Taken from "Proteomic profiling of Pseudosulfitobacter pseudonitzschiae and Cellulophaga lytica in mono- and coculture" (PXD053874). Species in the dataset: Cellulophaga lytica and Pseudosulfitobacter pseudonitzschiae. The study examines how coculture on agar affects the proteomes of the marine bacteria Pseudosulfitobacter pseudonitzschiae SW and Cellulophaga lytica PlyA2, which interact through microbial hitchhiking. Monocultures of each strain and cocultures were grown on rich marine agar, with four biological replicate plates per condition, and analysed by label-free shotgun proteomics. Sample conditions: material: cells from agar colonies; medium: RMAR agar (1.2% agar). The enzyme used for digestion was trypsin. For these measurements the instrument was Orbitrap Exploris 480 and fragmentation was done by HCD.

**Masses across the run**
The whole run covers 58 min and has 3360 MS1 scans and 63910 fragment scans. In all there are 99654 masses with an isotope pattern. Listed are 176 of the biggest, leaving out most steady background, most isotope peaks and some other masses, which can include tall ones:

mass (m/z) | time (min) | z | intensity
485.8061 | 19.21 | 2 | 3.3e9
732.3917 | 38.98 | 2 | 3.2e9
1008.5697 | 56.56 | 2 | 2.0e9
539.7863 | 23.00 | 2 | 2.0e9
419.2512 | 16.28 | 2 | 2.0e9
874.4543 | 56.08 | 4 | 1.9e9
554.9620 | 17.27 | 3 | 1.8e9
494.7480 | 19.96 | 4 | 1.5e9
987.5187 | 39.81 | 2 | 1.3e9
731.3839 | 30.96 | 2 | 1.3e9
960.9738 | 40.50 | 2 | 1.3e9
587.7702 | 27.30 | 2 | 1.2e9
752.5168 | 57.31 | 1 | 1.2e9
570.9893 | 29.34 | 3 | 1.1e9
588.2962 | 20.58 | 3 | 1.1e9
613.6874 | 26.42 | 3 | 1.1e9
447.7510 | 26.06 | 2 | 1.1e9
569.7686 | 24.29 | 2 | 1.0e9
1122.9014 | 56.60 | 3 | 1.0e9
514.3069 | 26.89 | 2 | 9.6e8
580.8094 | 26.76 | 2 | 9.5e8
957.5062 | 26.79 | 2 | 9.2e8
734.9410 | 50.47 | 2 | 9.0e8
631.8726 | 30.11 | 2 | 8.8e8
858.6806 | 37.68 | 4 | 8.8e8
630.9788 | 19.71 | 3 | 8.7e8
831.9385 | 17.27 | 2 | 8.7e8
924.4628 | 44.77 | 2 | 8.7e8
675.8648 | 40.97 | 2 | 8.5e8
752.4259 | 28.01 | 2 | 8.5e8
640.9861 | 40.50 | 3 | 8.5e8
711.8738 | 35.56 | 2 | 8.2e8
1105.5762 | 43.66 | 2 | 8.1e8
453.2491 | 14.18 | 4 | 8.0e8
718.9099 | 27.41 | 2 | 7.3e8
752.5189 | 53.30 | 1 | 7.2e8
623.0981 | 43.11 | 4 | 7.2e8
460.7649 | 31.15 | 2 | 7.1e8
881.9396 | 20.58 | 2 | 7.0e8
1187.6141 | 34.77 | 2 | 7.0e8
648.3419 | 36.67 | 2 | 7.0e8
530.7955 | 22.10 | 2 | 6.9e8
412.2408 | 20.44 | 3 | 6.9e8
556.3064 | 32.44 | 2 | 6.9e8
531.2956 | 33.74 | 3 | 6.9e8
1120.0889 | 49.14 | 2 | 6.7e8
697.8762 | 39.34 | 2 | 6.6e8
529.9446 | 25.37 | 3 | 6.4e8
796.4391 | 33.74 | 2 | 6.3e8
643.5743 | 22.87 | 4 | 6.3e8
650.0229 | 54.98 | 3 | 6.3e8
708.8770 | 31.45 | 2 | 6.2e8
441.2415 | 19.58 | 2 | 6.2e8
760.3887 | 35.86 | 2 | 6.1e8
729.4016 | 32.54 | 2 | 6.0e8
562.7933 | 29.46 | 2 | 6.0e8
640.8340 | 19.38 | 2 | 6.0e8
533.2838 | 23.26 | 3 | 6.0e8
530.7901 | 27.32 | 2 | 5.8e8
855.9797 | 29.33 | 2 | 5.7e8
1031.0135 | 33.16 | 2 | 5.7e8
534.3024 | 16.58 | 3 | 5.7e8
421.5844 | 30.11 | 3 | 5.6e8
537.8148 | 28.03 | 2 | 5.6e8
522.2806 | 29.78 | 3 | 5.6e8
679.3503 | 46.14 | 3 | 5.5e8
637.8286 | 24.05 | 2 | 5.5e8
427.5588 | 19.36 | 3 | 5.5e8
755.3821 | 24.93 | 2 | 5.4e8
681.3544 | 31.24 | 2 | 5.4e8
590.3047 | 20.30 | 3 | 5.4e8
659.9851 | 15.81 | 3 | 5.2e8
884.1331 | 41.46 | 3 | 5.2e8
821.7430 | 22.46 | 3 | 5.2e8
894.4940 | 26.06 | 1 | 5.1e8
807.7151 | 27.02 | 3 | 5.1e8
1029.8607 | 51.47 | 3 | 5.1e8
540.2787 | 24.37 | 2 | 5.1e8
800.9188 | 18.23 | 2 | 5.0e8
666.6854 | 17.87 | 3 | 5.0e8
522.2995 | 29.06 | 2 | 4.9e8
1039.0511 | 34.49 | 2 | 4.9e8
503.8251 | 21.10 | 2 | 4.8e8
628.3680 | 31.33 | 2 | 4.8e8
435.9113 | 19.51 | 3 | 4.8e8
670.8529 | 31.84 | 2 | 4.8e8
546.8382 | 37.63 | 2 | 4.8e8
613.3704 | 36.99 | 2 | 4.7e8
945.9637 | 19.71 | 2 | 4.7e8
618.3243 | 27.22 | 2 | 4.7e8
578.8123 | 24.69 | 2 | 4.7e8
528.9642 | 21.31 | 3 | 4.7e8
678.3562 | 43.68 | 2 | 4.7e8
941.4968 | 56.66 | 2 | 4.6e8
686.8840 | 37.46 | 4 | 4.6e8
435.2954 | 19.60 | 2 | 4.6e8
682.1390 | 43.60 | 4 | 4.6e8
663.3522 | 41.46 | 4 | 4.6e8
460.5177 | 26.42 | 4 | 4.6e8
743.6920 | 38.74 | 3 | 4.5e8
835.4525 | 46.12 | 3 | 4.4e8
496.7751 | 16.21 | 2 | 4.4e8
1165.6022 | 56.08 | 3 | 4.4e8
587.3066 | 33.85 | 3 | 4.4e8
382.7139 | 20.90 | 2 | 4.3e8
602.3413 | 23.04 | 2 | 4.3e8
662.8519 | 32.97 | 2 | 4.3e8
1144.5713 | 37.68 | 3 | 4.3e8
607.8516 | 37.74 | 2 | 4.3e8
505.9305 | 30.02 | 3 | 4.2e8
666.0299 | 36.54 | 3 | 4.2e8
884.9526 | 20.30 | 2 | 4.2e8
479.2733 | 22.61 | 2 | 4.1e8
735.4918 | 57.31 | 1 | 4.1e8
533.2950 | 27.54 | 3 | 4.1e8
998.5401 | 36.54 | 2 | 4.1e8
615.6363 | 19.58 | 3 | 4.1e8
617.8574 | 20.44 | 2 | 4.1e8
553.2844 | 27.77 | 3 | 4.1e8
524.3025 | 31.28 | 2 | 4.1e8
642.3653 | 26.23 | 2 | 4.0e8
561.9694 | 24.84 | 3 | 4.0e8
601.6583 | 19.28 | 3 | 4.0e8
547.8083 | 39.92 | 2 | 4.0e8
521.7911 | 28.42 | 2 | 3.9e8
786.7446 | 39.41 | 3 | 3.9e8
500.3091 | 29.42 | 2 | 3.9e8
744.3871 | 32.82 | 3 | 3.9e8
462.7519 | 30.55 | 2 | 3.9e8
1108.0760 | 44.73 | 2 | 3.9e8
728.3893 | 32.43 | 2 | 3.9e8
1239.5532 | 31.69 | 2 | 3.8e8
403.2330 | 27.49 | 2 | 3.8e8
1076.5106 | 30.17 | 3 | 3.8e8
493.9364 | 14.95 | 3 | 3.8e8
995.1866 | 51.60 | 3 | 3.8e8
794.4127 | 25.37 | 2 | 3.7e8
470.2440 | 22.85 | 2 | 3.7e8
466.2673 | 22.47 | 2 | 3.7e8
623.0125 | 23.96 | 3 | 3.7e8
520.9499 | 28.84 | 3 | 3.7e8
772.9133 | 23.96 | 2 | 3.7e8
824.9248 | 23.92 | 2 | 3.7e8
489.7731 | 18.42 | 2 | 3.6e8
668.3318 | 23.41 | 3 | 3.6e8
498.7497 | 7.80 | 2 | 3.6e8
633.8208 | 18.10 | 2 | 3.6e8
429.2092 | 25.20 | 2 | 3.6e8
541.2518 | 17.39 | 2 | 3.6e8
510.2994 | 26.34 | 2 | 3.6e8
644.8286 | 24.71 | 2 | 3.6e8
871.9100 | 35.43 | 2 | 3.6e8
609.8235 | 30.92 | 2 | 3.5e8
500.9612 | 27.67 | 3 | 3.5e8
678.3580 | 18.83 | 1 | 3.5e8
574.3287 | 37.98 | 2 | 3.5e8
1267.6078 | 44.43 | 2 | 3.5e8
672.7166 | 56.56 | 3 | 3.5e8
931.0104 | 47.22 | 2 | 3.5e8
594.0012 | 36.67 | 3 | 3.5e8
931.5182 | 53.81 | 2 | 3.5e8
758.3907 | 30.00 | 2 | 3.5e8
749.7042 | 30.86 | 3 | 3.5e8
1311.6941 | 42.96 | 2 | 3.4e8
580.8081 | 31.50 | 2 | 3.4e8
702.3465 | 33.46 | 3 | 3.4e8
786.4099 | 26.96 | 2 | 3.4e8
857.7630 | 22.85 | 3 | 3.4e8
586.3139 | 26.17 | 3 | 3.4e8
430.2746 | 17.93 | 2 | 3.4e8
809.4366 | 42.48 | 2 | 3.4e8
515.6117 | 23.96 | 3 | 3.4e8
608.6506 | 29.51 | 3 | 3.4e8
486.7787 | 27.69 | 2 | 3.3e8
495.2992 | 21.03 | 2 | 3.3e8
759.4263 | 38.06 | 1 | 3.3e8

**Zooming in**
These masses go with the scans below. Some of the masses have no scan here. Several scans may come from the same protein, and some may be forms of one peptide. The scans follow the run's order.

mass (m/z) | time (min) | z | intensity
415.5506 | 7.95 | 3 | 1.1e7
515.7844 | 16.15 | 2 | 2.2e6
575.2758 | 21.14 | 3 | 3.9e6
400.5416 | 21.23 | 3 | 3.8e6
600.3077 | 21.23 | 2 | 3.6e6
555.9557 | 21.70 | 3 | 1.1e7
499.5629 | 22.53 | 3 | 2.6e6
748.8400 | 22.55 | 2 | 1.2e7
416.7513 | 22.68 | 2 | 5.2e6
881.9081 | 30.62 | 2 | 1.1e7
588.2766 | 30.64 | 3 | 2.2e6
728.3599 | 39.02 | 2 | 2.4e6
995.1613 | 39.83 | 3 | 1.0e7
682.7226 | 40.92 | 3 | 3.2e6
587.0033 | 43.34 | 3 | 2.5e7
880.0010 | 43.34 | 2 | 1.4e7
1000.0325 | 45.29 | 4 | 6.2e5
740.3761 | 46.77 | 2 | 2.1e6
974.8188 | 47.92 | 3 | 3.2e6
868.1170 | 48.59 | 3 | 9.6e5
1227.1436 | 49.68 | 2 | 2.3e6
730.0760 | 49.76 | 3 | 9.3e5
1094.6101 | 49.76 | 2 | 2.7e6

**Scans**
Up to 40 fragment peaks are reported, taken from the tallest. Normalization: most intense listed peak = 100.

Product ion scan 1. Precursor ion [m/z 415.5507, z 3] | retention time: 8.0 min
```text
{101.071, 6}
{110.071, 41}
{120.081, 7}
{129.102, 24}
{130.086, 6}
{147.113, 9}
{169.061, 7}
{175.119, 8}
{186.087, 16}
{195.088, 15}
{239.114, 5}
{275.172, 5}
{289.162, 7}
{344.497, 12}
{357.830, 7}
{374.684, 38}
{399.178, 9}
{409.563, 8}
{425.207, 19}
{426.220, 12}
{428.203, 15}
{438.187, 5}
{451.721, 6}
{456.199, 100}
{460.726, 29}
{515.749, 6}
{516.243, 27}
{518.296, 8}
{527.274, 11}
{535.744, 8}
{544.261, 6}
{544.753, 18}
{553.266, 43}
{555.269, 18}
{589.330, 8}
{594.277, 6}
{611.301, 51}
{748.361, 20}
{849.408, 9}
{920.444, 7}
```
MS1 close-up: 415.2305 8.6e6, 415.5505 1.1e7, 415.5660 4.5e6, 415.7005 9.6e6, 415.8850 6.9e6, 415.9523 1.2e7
Peptide call: ANTFADKHNVK
Match probability: 85%
Next best: none found
From: Trans-1,2-dihydrobenzene-1,2-diol dehydrogenase (Celly_2701, F0RAF5)
Peak annotations:
147.113  y1
186.087  b2
748.361  b7
374.684  b7++
129.102  y1-H2O
130.086  y1-NH3
169.061  b2-NH3
110.071  immonium H
120.081  immonium F
Probable second peptide in the scan: HGFGGVGQATHGQHNR [z=4] - y1 175.119, b2 195.088, y2 289.162, b4 399.178, y3 426.220, b5 456.199, b6 555.269, y5 611.301, y7 849.408, y8 920.444

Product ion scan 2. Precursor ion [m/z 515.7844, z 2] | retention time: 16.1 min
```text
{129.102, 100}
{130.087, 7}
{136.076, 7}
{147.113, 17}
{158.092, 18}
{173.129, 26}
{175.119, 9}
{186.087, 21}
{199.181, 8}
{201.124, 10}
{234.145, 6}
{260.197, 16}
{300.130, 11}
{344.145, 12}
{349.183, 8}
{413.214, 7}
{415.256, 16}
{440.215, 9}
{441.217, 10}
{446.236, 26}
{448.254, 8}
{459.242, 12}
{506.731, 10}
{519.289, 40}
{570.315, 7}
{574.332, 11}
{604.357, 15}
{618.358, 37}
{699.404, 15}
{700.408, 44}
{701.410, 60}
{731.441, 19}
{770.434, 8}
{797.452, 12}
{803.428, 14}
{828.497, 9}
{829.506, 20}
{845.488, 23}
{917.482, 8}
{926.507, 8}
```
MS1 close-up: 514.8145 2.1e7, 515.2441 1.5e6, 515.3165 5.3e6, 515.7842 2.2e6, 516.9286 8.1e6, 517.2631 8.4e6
Peptide call: NANLVAVSSR
Match probability: 90%
Next best: none found
From: Trans-1,2-dihydrobenzene-1,2-diol dehydrogenase (Celly_2701, F0RAF5)
Peak annotations:
175.119  y1
349.183  y3
448.254  y4
519.289  y5
618.358  y6
731.441  y7
845.488  y8
186.087  b2
300.130  b3
413.214  b4
158.092  a2

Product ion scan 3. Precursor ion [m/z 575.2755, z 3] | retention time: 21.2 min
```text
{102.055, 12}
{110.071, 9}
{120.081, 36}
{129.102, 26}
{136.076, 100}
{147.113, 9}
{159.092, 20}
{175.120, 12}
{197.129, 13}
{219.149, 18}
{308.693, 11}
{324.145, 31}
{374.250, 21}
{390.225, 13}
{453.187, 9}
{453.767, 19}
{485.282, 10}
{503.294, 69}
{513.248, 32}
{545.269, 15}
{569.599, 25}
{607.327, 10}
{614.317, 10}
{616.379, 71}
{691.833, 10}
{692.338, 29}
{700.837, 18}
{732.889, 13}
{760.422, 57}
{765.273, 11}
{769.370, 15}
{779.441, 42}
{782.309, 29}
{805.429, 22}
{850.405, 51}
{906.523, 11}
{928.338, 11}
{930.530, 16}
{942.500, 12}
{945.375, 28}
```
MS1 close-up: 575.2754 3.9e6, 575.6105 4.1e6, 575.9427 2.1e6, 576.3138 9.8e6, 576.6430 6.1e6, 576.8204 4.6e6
Peptide call: WHEAEEYYIEKAR
Match probability: 99%
Next best: none found
From: Trans-1,2-dihydrobenzene-1,2-diol dehydrogenase (Celly_2701, F0RAF5)
Peak annotations:
175.120  y1
374.250  y3
503.294  y4
616.379  y5
308.693  y5++
779.441  y6
390.225  y6++
942.500  y7
700.837  y11++
769.370  y12++
513.248  y12+++
324.145  b2
453.187  b3
782.309  b6
945.375  b7
485.282  y4-H2O
691.833  y11-H2O++
569.599  prec-NH3+++
102.055  immonium E
110.071  immonium H
136.076  immonium Y
159.092  immonium W
Probable second peptide in the scan: SRVDSFTGIGDEKALK [z=3] - y1 147.113, b5 545.269, b6 692.338, y7 760.422, b8 850.405, y9 930.530

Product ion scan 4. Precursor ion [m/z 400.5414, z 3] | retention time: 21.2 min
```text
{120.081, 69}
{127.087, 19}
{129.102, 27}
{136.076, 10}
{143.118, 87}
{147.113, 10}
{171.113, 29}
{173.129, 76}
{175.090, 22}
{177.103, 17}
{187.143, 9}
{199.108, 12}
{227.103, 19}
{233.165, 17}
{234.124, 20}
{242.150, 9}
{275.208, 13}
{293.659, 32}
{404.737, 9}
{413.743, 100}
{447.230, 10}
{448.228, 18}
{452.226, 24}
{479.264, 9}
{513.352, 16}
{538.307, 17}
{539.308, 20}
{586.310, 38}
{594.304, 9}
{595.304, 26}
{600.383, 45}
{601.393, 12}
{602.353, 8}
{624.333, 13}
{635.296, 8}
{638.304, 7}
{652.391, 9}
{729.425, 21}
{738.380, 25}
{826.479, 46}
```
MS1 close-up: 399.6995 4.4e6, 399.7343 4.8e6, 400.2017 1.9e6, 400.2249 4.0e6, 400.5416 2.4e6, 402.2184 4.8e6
Peptide call: SINFNSDFKK
Match probability: 90%
Next best: none found
From: Lipolytic protein G-D-S-L family (Celly_2611, F0R9T3)
Peak annotations:
147.113  y1
275.208  y2
624.333  y5
738.380  y6
129.102  y1-H2O
173.129  a2
120.081  immonium F
Probable second peptide in the scan: GLAMPESPIRK [z=3] - b2 171.113, b3 242.150, y4 513.352, y5 600.383, y6 729.425, y7 826.479

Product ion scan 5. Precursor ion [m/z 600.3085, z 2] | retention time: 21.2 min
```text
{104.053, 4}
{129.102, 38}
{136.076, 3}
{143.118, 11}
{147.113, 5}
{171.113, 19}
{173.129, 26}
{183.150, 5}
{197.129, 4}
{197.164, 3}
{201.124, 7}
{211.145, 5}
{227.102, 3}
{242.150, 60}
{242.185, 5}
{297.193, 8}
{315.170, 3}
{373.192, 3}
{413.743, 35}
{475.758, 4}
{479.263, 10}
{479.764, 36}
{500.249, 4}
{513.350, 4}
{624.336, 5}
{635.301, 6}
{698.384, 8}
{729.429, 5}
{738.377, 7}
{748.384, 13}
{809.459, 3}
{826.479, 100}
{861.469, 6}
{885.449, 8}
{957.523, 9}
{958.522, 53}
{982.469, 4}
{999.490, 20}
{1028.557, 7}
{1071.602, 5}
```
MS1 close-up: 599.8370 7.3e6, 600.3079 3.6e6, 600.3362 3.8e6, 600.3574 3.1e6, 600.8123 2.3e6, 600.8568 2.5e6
Same neutral mass as scan 4, in a different charge state and at about the same time. Recurring here: scan 4's y1, y5 and y6.
Peptide call: SINFNSDFKK
Match probability: 99%
Next best: none found
From: Lipolytic protein G-D-S-L family (Celly_2611, F0R9T3)
Peak annotations:
147.113  y1
624.336  y5
738.377  y6
885.449  y7
999.490  y8
500.249  y8++
201.124  b2
315.170  b3
129.102  y1-H2O
982.469  y8-NH3
173.129  a2
Probable second peptide in the scan: KLPLLNADSTK [z=2] - b2 242.185, y6 635.301, y7 748.384, y8 861.469, y9 958.522, y10 1071.602

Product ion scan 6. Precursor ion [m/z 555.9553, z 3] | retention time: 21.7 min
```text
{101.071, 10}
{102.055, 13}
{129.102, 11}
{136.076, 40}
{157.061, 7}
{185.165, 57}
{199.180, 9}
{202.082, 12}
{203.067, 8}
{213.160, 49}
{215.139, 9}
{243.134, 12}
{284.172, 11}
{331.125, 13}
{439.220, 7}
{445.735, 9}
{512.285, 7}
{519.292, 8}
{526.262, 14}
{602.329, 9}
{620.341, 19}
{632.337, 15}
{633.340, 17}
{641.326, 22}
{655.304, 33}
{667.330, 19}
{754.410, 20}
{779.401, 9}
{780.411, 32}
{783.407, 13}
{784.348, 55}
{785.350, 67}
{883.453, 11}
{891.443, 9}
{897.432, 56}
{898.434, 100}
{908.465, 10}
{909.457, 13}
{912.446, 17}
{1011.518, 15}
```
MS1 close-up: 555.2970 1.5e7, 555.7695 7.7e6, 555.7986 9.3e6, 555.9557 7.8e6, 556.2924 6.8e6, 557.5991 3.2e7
Peptide call: KGIGYTYEIEEVHK
Match probability: 99%
Next best: none found
From: Trans-1,2-dihydrobenzene-1,2-diol dehydrogenase (Celly_2701, F0RAF5)
Peak annotations:
284.172  y2
512.285  y4
641.326  y5
754.410  y6
883.453  y7
519.292  b5
620.341  b6
783.407  b7
912.446  b8
129.102  y1-H2O
602.329  b6-H2O
102.055  immonium E
136.076  immonium Y
Probable second peptide in the scan: VLIEETYSR [z=2] - b2 213.160, y4 526.262, y5 655.304, y6 784.348, y7 897.432

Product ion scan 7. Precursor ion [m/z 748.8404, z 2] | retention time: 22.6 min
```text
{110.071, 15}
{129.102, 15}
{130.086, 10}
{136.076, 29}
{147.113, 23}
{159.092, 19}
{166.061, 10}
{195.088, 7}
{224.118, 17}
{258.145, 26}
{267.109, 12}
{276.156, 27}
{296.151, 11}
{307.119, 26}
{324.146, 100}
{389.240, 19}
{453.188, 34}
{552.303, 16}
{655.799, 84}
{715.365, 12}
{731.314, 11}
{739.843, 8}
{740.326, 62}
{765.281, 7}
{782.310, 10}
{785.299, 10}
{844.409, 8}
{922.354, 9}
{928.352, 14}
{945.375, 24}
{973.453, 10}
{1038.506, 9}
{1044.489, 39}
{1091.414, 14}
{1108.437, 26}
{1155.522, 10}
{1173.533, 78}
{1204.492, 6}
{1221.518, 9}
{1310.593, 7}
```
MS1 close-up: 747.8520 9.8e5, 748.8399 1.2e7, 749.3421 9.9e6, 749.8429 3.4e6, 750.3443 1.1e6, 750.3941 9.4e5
Relative to scan 3, the neutral mass is about 227.14 Da lighter. Shared peaks include scan 3's b2, b3, b6 and b7. Shifted by that mass: that scan's y3 to 147.113 (y1 here), y4 to 276.156 (y2 here), y5 to 389.240 (y3 here), y6 to 552.303 (y4 here), y7 to 715.365 (y5 here).
Peptide call: WHEAEEYYIEK
Match probability: 99%
Next best: none found
From: Trans-1,2-dihydrobenzene-1,2-diol dehydrogenase (Celly_2701, F0RAF5)
Peak annotations:
147.113  y1
276.156  y2
389.240  y3
552.303  y4
715.365  y5
844.409  y6
973.453  y7
1044.489  y8
1173.533  y9
1310.593  y10
655.799  y10++
324.146  b2
453.188  b3
782.310  b6
945.375  b7
1108.437  b8
1221.518  b9
129.102  y1-H2O
130.086  y1-NH3
258.145  y2-H2O
1155.522  y9-H2O
296.151  a2
740.326  prec-NH3++
267.109  internal HE
110.071  immonium H
136.076  immonium Y
159.092  immonium W

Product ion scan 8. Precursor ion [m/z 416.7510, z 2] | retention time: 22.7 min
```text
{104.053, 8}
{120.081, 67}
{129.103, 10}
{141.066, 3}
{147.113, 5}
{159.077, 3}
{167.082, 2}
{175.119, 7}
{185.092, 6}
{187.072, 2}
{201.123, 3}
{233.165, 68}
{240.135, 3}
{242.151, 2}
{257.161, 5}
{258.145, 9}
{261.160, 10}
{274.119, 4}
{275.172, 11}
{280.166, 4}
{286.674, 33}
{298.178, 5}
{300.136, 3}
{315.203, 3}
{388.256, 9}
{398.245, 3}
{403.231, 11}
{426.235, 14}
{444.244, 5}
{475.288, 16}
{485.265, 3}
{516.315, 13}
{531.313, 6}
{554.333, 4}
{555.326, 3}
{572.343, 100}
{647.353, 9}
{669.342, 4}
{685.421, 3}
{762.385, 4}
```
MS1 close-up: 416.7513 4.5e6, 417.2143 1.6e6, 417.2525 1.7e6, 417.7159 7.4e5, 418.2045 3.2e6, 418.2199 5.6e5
Peptide call: FLPSIQK
Match probability: 98%
Next best: none found
From: Trans-1,2-dihydrobenzene-1,2-diol dehydrogenase (Celly_2701, F0RAF5)
Peak annotations:
147.113  y1
275.172  y2
388.256  y3
475.288  y4
572.343  y5
286.674  y5++
685.421  y6
261.160  b2
129.103  y1-H2O
257.161  y2-H2O
258.145  y2-NH3
554.333  y5-H2O
233.165  a2
167.082  internal PS-H2O
185.092  internal PS
201.123  internal SI
242.151  internal IQ
280.166  internal LPS-H2O
298.178  internal LPS
426.235  internal PSIQ
120.081  immonium F

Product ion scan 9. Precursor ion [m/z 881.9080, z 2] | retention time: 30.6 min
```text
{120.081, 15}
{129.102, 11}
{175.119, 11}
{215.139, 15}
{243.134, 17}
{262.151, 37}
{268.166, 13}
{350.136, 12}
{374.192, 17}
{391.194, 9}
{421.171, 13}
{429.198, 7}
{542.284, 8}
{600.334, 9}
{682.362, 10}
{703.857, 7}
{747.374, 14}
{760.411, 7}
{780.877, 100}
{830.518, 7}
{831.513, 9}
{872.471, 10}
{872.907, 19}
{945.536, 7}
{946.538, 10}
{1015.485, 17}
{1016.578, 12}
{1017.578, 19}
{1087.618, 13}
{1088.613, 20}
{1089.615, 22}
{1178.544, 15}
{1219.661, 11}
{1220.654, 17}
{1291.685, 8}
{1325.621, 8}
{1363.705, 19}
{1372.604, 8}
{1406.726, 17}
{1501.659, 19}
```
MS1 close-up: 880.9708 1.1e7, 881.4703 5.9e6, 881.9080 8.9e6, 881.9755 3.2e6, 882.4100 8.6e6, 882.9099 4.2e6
Peptide call: SDFAFYGLDRAEESR
Match probability: 99%
Next best: none found
From: Trans-1,2-dihydrobenzene-1,2-diol dehydrogenase (Celly_2701, F0RAF5)
Peak annotations:
175.119  y1
262.151  y2
391.194  y3
747.374  y6
780.877  y13++
350.136  b3
421.171  b4
1501.659  b13
1015.485  y9-NH3
1178.544  y10-NH3
1325.621  y11-NH3
872.907  prec-H2O++
120.081  immonium F

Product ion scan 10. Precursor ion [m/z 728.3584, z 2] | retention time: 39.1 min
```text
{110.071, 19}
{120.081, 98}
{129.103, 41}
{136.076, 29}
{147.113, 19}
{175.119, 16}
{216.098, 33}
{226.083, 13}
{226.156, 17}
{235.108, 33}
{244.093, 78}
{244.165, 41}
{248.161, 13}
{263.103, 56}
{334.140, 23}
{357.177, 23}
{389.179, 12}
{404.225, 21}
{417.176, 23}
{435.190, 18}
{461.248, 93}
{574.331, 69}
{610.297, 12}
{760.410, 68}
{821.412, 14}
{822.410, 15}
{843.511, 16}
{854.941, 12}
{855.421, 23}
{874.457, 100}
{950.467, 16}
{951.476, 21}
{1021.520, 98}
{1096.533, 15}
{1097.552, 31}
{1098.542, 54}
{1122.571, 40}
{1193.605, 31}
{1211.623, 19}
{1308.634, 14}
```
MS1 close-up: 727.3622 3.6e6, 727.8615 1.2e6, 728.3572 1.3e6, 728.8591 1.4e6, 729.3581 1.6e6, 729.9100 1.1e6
Peptide call: FDATFNWLGTQR
Match probability: 99%
Next best: none found
From: TonB-dependent receptor (Celly_0772, F0RCC7)
Peak annotations:
175.119  y1
404.225  y3
461.248  y4
574.331  y5
760.410  y6
874.457  y7
1021.520  y8
1122.571  y9
1193.605  y10
1308.634  y11
263.103  b2
334.140  b3
435.190  b4
417.176  b4-H2O
235.108  a2
120.081  immonium F

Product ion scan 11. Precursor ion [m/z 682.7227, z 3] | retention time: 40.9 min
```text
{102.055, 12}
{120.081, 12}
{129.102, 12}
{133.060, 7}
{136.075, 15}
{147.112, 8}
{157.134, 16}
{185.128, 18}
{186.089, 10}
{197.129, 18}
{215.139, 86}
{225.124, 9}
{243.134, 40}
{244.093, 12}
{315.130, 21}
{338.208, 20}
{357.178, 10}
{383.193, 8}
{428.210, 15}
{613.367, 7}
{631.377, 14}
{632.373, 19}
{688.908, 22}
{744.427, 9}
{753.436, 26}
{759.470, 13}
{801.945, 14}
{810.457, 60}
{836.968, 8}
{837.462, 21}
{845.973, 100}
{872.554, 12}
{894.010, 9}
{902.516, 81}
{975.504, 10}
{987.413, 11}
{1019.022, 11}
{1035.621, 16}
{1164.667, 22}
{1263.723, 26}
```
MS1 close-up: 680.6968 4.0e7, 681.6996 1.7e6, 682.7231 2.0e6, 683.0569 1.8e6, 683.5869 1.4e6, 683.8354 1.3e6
Peptide call: EIIANEIVEYLKKENLK
Match probability: 99%
Next best: none found
From: Lipolytic protein G-D-S-L family (Celly_2611, F0R9T3)
Peak annotations:
147.112  y1
631.377  y5
759.470  y6
872.554  y7
1035.621  y8
1164.667  y9
1263.723  y10
632.373  y10++
688.908  y11++
753.436  y12++
810.457  y13++
845.973  y14++
902.516  y15++
243.134  b2
836.968  b14++
129.102  y1-H2O
613.367  y5-H2O
744.427  y12-H2O++
801.945  y13-NH3++
837.462  y14-NH3++
894.010  y15-NH3++
225.124  b2-H2O
338.208  b3-H2O
102.055  a1
215.139  a2
157.134  internal IA-CO
185.128  internal IA
186.089  internal AN
244.093  internal NE
315.130  internal ANE
357.178  internal NEI
136.075  immonium Y

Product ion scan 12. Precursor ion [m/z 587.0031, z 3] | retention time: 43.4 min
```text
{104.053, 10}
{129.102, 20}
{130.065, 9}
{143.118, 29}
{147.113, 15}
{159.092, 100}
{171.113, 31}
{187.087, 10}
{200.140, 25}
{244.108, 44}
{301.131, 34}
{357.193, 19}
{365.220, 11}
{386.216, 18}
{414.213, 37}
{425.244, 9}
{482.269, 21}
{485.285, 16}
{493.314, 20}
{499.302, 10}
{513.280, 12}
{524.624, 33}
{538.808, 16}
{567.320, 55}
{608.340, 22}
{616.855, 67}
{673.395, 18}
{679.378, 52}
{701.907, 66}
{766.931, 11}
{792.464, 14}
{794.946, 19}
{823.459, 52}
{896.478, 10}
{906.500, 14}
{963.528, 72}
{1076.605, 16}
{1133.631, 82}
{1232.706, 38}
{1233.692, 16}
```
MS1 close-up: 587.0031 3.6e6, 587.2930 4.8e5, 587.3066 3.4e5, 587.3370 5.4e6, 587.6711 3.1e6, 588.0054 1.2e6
Peptide call: IGWGIVGLGNIADKFAK
Match probability: 99%
Next best: none found
From: Trans-1,2-dihydrobenzene-1,2-diol dehydrogenase (Celly_2701, F0RAF5)
Peak annotations:
147.113  y1
365.220  y3
493.314  y4
608.340  y5
679.378  y6
792.464  y7
906.500  y8
963.528  y9
482.269  y9++
1076.605  y10
538.808  y10++
1133.631  y11
567.320  y11++
1232.706  y12
616.855  y12++
673.395  y13++
701.907  y14++
794.946  y15++
823.459  y16++
171.113  b2
357.193  b3
414.213  b4
129.102  y1-H2O
200.140  y2-H2O
143.118  a2
386.216  a4
244.108  internal GW
301.131  internal GWG
159.092  immonium W

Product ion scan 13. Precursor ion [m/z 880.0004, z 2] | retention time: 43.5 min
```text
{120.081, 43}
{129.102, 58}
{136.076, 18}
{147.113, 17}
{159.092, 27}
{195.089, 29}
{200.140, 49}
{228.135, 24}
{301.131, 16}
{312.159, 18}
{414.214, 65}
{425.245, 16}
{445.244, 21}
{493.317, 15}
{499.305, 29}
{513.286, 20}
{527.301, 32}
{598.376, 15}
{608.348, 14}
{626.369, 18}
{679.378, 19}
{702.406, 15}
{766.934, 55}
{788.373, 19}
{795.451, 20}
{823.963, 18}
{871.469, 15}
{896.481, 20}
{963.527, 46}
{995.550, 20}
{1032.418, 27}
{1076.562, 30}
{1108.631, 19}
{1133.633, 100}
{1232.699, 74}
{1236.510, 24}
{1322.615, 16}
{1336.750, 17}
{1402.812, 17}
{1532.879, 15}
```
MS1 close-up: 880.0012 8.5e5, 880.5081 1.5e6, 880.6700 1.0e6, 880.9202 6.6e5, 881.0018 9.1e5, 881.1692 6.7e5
The same neutral mass as scan 12, at another charge and at about the same time. The peaks in common include that scan's b4, y1, y4, y5, y6, y9, y11 and y12.
Peptide call: IGWGIVGLGNIADKFAK
Match probability: 99%
Next best: none found
From: Trans-1,2-dihydrobenzene-1,2-diol dehydrogenase (Celly_2701, F0RAF5)
Peak annotations:
147.113  y1
493.317  y4
608.348  y5
679.378  y6
963.527  y9
1133.633  y11
1232.699  y12
1402.812  y14
414.214  b4
527.301  b5
626.369  b6
129.102  y1-H2O
200.140  y2-H2O
445.244  y8-NH3++
499.305  a5
598.376  a6
228.135  internal NI
301.131  internal GWG
120.081  immonium F
159.092  immonium W

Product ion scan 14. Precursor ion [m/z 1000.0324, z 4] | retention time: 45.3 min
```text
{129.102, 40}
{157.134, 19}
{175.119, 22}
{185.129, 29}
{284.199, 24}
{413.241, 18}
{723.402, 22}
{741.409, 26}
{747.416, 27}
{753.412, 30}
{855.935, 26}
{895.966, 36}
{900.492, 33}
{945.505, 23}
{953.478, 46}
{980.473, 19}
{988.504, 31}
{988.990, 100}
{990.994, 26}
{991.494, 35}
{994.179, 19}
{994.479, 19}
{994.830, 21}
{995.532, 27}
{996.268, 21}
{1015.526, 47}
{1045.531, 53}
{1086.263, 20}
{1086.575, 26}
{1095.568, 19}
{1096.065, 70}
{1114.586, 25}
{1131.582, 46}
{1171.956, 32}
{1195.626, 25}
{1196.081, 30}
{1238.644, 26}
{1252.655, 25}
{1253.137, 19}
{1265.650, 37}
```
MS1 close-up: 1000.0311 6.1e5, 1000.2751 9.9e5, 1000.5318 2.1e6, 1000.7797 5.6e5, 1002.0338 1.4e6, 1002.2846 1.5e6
Peptide call: unknown

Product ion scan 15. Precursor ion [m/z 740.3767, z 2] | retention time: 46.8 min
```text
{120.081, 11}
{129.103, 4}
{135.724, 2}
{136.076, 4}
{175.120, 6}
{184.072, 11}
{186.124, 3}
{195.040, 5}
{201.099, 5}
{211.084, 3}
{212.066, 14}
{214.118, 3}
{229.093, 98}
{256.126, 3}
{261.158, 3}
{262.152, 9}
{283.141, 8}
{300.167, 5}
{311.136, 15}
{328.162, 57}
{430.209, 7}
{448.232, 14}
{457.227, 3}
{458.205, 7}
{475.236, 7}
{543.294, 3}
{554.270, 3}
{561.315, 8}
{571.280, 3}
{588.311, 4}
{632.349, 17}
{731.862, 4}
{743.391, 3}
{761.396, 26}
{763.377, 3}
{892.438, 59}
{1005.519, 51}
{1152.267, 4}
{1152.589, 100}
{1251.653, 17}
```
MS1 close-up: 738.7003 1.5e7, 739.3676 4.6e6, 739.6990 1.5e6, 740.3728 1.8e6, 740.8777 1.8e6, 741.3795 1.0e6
Peptide call: NNVFLMEALWSR
Match probability: 99%
Next best: none found
From: Trans-1,2-dihydrobenzene-1,2-diol dehydrogenase (Celly_2701, F0RAF5)
Peak annotations:
175.120  y1
262.152  y2
448.232  y3
561.315  y4
632.349  y5
761.396  y6
892.438  y7
1005.519  y8
1152.589  y9
1251.653  y10
229.093  b2
328.162  b3
475.236  b4
588.311  b5
743.391  y6-H2O
211.084  b2-H2O
212.066  b2-NH3
311.136  b3-NH3
458.205  b4-NH3
201.099  a2
300.167  a3
731.862  prec-NH3++
186.124  internal NV-CO
214.118  internal NV
261.158  internal FL
120.081  immonium F

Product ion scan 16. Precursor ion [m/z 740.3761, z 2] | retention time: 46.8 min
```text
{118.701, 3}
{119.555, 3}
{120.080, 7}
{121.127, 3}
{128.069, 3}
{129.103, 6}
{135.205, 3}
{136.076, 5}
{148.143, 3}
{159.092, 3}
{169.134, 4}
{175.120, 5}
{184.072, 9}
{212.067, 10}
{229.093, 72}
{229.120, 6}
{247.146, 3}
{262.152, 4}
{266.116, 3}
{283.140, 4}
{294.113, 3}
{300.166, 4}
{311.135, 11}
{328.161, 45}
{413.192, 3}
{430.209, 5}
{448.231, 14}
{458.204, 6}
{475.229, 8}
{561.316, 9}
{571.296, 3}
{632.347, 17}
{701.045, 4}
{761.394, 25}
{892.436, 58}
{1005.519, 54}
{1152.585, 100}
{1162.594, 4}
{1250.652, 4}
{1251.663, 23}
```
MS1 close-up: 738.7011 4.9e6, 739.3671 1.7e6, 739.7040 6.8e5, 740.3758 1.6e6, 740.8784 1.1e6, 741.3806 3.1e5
The same precursor as scan 15 and at about the same time. Recurring here: that scan's y3, y4, y5, y6, y7, y8, y9 and y10.
Peptide call: NNVFLMEALWSR
Match probability: 99%
Next best: none found
From: Trans-1,2-dihydrobenzene-1,2-diol dehydrogenase (Celly_2701, F0RAF5)
Peak annotations:
175.120  y1
262.152  y2
448.231  y3
561.316  y4
632.347  y5
761.394  y6
892.436  y7
1005.519  y8
1152.585  y9
1251.663  y10
229.093  b2
328.161  b3
475.229  b4
212.067  b2-NH3
311.135  b3-NH3
458.204  b4-NH3
300.166  a3
247.146  internal VF
120.080  immonium F
159.092  immonium W

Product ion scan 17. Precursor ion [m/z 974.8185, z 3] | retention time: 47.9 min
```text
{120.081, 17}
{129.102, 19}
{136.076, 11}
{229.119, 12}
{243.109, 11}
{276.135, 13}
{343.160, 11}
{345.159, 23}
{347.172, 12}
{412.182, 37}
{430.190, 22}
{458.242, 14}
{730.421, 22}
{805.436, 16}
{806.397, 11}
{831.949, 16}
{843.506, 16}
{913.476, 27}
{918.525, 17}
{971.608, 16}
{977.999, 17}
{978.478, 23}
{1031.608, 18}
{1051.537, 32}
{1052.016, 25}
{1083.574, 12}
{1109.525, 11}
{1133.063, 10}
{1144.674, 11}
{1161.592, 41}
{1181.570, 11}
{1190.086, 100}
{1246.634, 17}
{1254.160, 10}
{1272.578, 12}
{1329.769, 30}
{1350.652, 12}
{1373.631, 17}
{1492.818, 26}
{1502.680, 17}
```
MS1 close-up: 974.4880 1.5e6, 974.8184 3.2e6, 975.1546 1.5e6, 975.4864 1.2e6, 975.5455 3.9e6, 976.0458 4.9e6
Peptide call: IDNSIGGYFEYGYDNLEKLNITAGVR selected as M+1
Match probability: 99%
Next best: none found
From: TonB-dependent receptor (Celly_0772, F0RCC7)
Peak annotations:
730.421  y7
843.506  y8
971.608  y9
831.949  y15++
913.476  y16++
977.999  y17++
1051.537  y18++
1133.063  y19++
1161.592  y20++
1190.086  y21++
1246.634  y22++
229.119  b2
343.160  b3
430.190  b4
1181.570  y21-NH3++
412.182  b4-H2O
120.081  immonium F
136.076  immonium Y

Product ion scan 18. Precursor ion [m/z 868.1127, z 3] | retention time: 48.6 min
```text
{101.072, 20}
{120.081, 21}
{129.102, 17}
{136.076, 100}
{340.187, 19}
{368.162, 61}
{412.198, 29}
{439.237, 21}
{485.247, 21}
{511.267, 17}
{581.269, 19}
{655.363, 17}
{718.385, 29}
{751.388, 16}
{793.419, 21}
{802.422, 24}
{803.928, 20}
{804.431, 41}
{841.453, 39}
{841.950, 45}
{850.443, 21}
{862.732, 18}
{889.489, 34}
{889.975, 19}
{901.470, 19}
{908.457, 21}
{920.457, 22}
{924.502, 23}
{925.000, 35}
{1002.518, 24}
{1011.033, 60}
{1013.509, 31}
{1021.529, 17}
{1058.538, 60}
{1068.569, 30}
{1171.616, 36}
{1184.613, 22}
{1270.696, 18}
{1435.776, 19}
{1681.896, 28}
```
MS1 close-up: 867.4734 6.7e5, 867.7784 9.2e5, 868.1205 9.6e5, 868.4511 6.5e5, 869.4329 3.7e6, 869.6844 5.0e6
Peptide call: FGYVNPELPWQVLGAQFAVSNHK selected as M+1
Match probability: 85%
Next best: none found
From: TonB-dependent receptor (Celly_0772, F0RCC7)
Peak annotations:
485.247  y4
655.363  y6
802.422  y7
1058.538  y10
1171.616  y11
1270.696  y12
1681.896  y15
841.453  y15++
1011.033  y18++
368.162  b3
581.269  b5
920.457  b8
129.102  y1-H2O
889.489  y16-NH3++
1002.518  y18-NH3++
340.187  internal PEL
412.198  internal PWQ
511.267  internal PWQV
101.072  immonium Q
120.081  immonium F
136.076  immonium Y
841.950  y15++ isotope

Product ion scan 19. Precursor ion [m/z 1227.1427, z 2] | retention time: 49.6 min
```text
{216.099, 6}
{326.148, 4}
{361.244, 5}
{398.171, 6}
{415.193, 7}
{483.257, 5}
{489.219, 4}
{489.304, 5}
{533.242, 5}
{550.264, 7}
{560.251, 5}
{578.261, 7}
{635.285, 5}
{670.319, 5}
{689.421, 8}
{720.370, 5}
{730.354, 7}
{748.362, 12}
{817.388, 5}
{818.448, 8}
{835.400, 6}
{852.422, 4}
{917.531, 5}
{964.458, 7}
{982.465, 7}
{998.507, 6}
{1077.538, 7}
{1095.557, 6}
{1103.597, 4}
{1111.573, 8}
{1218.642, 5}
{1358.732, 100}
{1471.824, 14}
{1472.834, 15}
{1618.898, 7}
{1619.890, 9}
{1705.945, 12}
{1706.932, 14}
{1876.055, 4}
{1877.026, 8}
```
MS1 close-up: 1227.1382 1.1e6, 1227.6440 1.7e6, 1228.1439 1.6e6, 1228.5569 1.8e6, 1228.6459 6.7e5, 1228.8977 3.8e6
Peptide call: GASQAYGLSFIPGTWVESIQITK
Match probability: 99%
Next best: none found
From: TonB-dependent receptor (Celly_0772, F0RCC7)
Peak annotations:
361.244  y3
489.304  y4
689.421  y6
818.448  y7
917.531  y8
1103.597  y9
1358.732  y12
1471.824  y13
1618.898  y14
1705.945  y15
1876.055  y17
216.099  b3
415.193  b5
578.261  b6
635.285  b7
748.362  b8
835.400  b9
982.465  b10
1095.557  b11
326.148  b4-H2O
398.171  b5-NH3
560.251  b6-H2O
730.354  b8-H2O
817.388  b9-H2O
964.458  b10-H2O
1077.538  b11-H2O
550.264  a6
720.370  a8
1218.642  prec-NH3++
670.319  internal PGTWVE
1472.834  y13 isotope
1619.890  y14 isotope

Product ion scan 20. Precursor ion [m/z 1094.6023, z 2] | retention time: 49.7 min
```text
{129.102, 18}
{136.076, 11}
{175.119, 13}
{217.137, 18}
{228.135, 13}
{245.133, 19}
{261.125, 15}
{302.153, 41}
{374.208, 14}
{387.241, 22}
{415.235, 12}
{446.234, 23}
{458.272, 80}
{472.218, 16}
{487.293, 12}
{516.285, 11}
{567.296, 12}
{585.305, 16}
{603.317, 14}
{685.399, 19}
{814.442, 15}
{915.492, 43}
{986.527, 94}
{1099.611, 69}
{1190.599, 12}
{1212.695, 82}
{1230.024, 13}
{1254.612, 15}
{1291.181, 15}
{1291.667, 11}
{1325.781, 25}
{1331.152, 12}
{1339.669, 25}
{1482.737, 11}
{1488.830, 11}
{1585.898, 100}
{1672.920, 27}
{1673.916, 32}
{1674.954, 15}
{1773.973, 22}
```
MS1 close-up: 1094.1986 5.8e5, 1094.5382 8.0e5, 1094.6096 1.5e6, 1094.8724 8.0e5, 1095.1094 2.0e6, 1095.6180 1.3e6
Peptide call: MLGLTSPYILIATENIPSVR
Match probability: 90%
Next best: none found
From: TonB-dependent receptor (Celly_0772, F0RCC7)
Peak annotations:
175.119  y1
458.272  y4
685.399  y6
814.442  y7
915.492  y8
986.527  y9
1099.611  y10
1212.695  y11
1325.781  y12
1488.830  y13
1585.898  y14
1672.920  y15
1773.973  y16
245.133  b2
302.153  b3
415.235  b4
516.285  b5
603.317  b6
585.305  b6-H2O
217.137  a2
387.241  a4
228.135  internal NI
261.125  internal PY
374.208  internal PYI
487.293  internal PYIL
136.076  immonium Y
1673.916  y15 isotope

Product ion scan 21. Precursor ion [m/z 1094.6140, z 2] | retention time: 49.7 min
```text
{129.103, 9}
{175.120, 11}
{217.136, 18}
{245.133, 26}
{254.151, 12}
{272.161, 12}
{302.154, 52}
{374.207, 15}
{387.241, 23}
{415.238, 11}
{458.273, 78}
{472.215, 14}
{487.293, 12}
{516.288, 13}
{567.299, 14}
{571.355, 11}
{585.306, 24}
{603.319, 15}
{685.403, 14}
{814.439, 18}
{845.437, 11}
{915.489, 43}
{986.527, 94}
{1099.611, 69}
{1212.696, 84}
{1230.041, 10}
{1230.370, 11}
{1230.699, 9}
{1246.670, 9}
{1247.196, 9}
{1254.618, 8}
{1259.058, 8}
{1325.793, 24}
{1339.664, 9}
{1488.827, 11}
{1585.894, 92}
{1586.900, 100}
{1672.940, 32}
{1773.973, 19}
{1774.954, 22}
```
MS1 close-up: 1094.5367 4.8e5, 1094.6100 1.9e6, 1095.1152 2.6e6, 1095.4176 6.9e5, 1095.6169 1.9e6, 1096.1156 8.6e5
The same precursor as scan 20 and at about the same time. The peaks in common include scan 20's y9, y10, y11, y12, y13, y14, y15 and y16.
Peptide call: MLGLTSPYILIATENIPSVR
Match probability: 99%
Next best: none found
From: TonB-dependent receptor (Celly_0772, F0RCC7)
Peak annotations:
175.120  y1
458.273  y4
571.355  y5
685.403  y6
814.439  y7
915.489  y8
986.527  y9
1099.611  y10
1212.696  y11
1325.793  y12
1488.827  y13
1585.894  y14
1672.940  y15
1773.973  y16
245.133  b2
302.154  b3
415.238  b4
516.288  b5
603.319  b6
585.306  b6-H2O
217.136  a2
387.241  a4
254.151  internal GLT-H2O
272.161  internal GLT
374.207  internal PYI
487.293  internal PYIL
1586.900  y14 isotope

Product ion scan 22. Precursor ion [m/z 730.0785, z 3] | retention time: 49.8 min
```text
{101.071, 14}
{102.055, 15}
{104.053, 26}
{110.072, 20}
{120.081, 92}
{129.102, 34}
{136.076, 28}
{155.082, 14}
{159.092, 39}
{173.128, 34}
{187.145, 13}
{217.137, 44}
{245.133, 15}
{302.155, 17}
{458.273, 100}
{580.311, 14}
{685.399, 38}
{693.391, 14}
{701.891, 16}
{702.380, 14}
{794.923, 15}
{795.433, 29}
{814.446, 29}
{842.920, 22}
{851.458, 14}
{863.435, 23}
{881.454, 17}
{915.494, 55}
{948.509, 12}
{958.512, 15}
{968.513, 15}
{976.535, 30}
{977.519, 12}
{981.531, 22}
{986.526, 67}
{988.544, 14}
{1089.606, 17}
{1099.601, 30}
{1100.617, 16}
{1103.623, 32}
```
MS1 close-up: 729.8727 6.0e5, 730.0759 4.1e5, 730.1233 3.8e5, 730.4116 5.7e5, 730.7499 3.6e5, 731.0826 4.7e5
Same neutral mass as scan 21, at another charge and at about the same time. Shared peaks include scan 21's b2, b3, y4, y6, y7, y8 and y9.
Peptide call: MLGLTSPYILIATENIPSVR
Match probability: 99%
Next best: none found
From: TonB-dependent receptor (Celly_0772, F0RCC7)
Peak annotations:
458.273  y4
685.399  y6
814.446  y7
915.494  y8
986.526  y9
245.133  b2
302.155  b3
863.435  b8
1089.606  b10
968.513  y9-H2O
958.512  b9-H2O
217.137  a2
102.055  immonium E
104.053  immonium M
136.076  immonium Y

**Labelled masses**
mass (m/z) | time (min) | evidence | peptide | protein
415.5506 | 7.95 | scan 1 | ANTFADKHNVK | Trans-1,2-dihydrobenzene-1,2-diol dehydrogenase (F0RAF5)
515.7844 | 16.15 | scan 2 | NANLVAVSSR | Trans-1,2-dihydrobenzene-1,2-diol dehydrogenase (F0RAF5)
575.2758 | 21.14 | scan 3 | WHEAEEYYIEKAR | Trans-1,2-dihydrobenzene-1,2-diol dehydrogenase (F0RAF5)
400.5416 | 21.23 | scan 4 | SINFNSDFKK | Lipolytic protein G-D-S-L family (F0R9T3)
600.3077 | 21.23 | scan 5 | SINFNSDFKK | Lipolytic protein G-D-S-L family (F0R9T3)
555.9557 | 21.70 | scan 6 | KGIGYTYEIEEVHK | Trans-1,2-dihydrobenzene-1,2-diol dehydrogenase (F0RAF5)
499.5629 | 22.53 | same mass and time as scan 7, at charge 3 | WHEAEEYYIEK | Trans-1,2-dihydrobenzene-1,2-diol dehydrogenase (F0RAF5)
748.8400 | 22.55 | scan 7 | WHEAEEYYIEK | Trans-1,2-dihydrobenzene-1,2-diol dehydrogenase (F0RAF5)
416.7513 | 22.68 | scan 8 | FLPSIQK | Trans-1,2-dihydrobenzene-1,2-diol dehydrogenase (F0RAF5)
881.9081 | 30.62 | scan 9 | SDFAFYGLDRAEESR | Trans-1,2-dihydrobenzene-1,2-diol dehydrogenase (F0RAF5)
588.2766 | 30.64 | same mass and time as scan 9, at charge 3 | SDFAFYGLDRAEESR | Trans-1,2-dihydrobenzene-1,2-diol dehydrogenase (F0RAF5)
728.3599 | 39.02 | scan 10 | FDATFNWLGTQR | TonB-dependent receptor (F0RCC7)
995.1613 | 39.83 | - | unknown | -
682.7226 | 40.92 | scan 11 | EIIANEIVEYLKKENLK | Lipolytic protein G-D-S-L family (F0R9T3)
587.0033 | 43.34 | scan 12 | IGWGIVGLGNIADKFAK | Trans-1,2-dihydrobenzene-1,2-diol dehydrogenase (F0RAF5)
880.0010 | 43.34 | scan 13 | IGWGIVGLGNIADKFAK | Trans-1,2-dihydrobenzene-1,2-diol dehydrogenase (F0RAF5)
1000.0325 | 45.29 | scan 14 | unknown | -
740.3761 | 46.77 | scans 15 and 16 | NNVFLMEALWSR | Trans-1,2-dihydrobenzene-1,2-diol dehydrogenase (F0RAF5)
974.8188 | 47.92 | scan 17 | IDNSIGGYFEYGYDNLEKLNITAGVR selected as M+1 | TonB-dependent receptor (F0RCC7)
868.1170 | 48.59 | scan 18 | FGYVNPELPWQVLGAQFAVSNHK selected as M+1 | TonB-dependent receptor (F0RCC7)
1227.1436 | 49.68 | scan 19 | GASQAYGLSFIPGTWVESIQITK | TonB-dependent receptor (F0RCC7)
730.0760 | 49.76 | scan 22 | MLGLTSPYILIATENIPSVR | TonB-dependent receptor (F0RCC7)
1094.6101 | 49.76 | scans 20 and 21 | MLGLTSPYILIATENIPSVR | TonB-dependent receptor (F0RCC7)

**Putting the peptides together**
- Scans 1, 2, 3, 6, 7, 8, 9, 12, 13, 15 and 16: 9 peptides of Trans-1,2-dihydrobenzene-1,2-diol dehydrogenase (Celly_2701, F0RAF5). These scans cover residues 5-21, 28-37, 42-52, 116-134, 152-166, 253-265 and 275-288 of its 327 residues.
- Scans 4, 5 and 11: 2 peptides of Lipolytic protein G-D-S-L family (Celly_2611, F0R9T3). These scans cover residues 269-278 and 297-313 of its 313 residues.
- Scans 10, 17, 18, 19, 20, 21 and 22: 5 peptides of TonB-dependent receptor (Celly_0772, F0RCC7). These scans cover residues 164-206, 354-376, 433-458 and 647-658 of its 749 residues.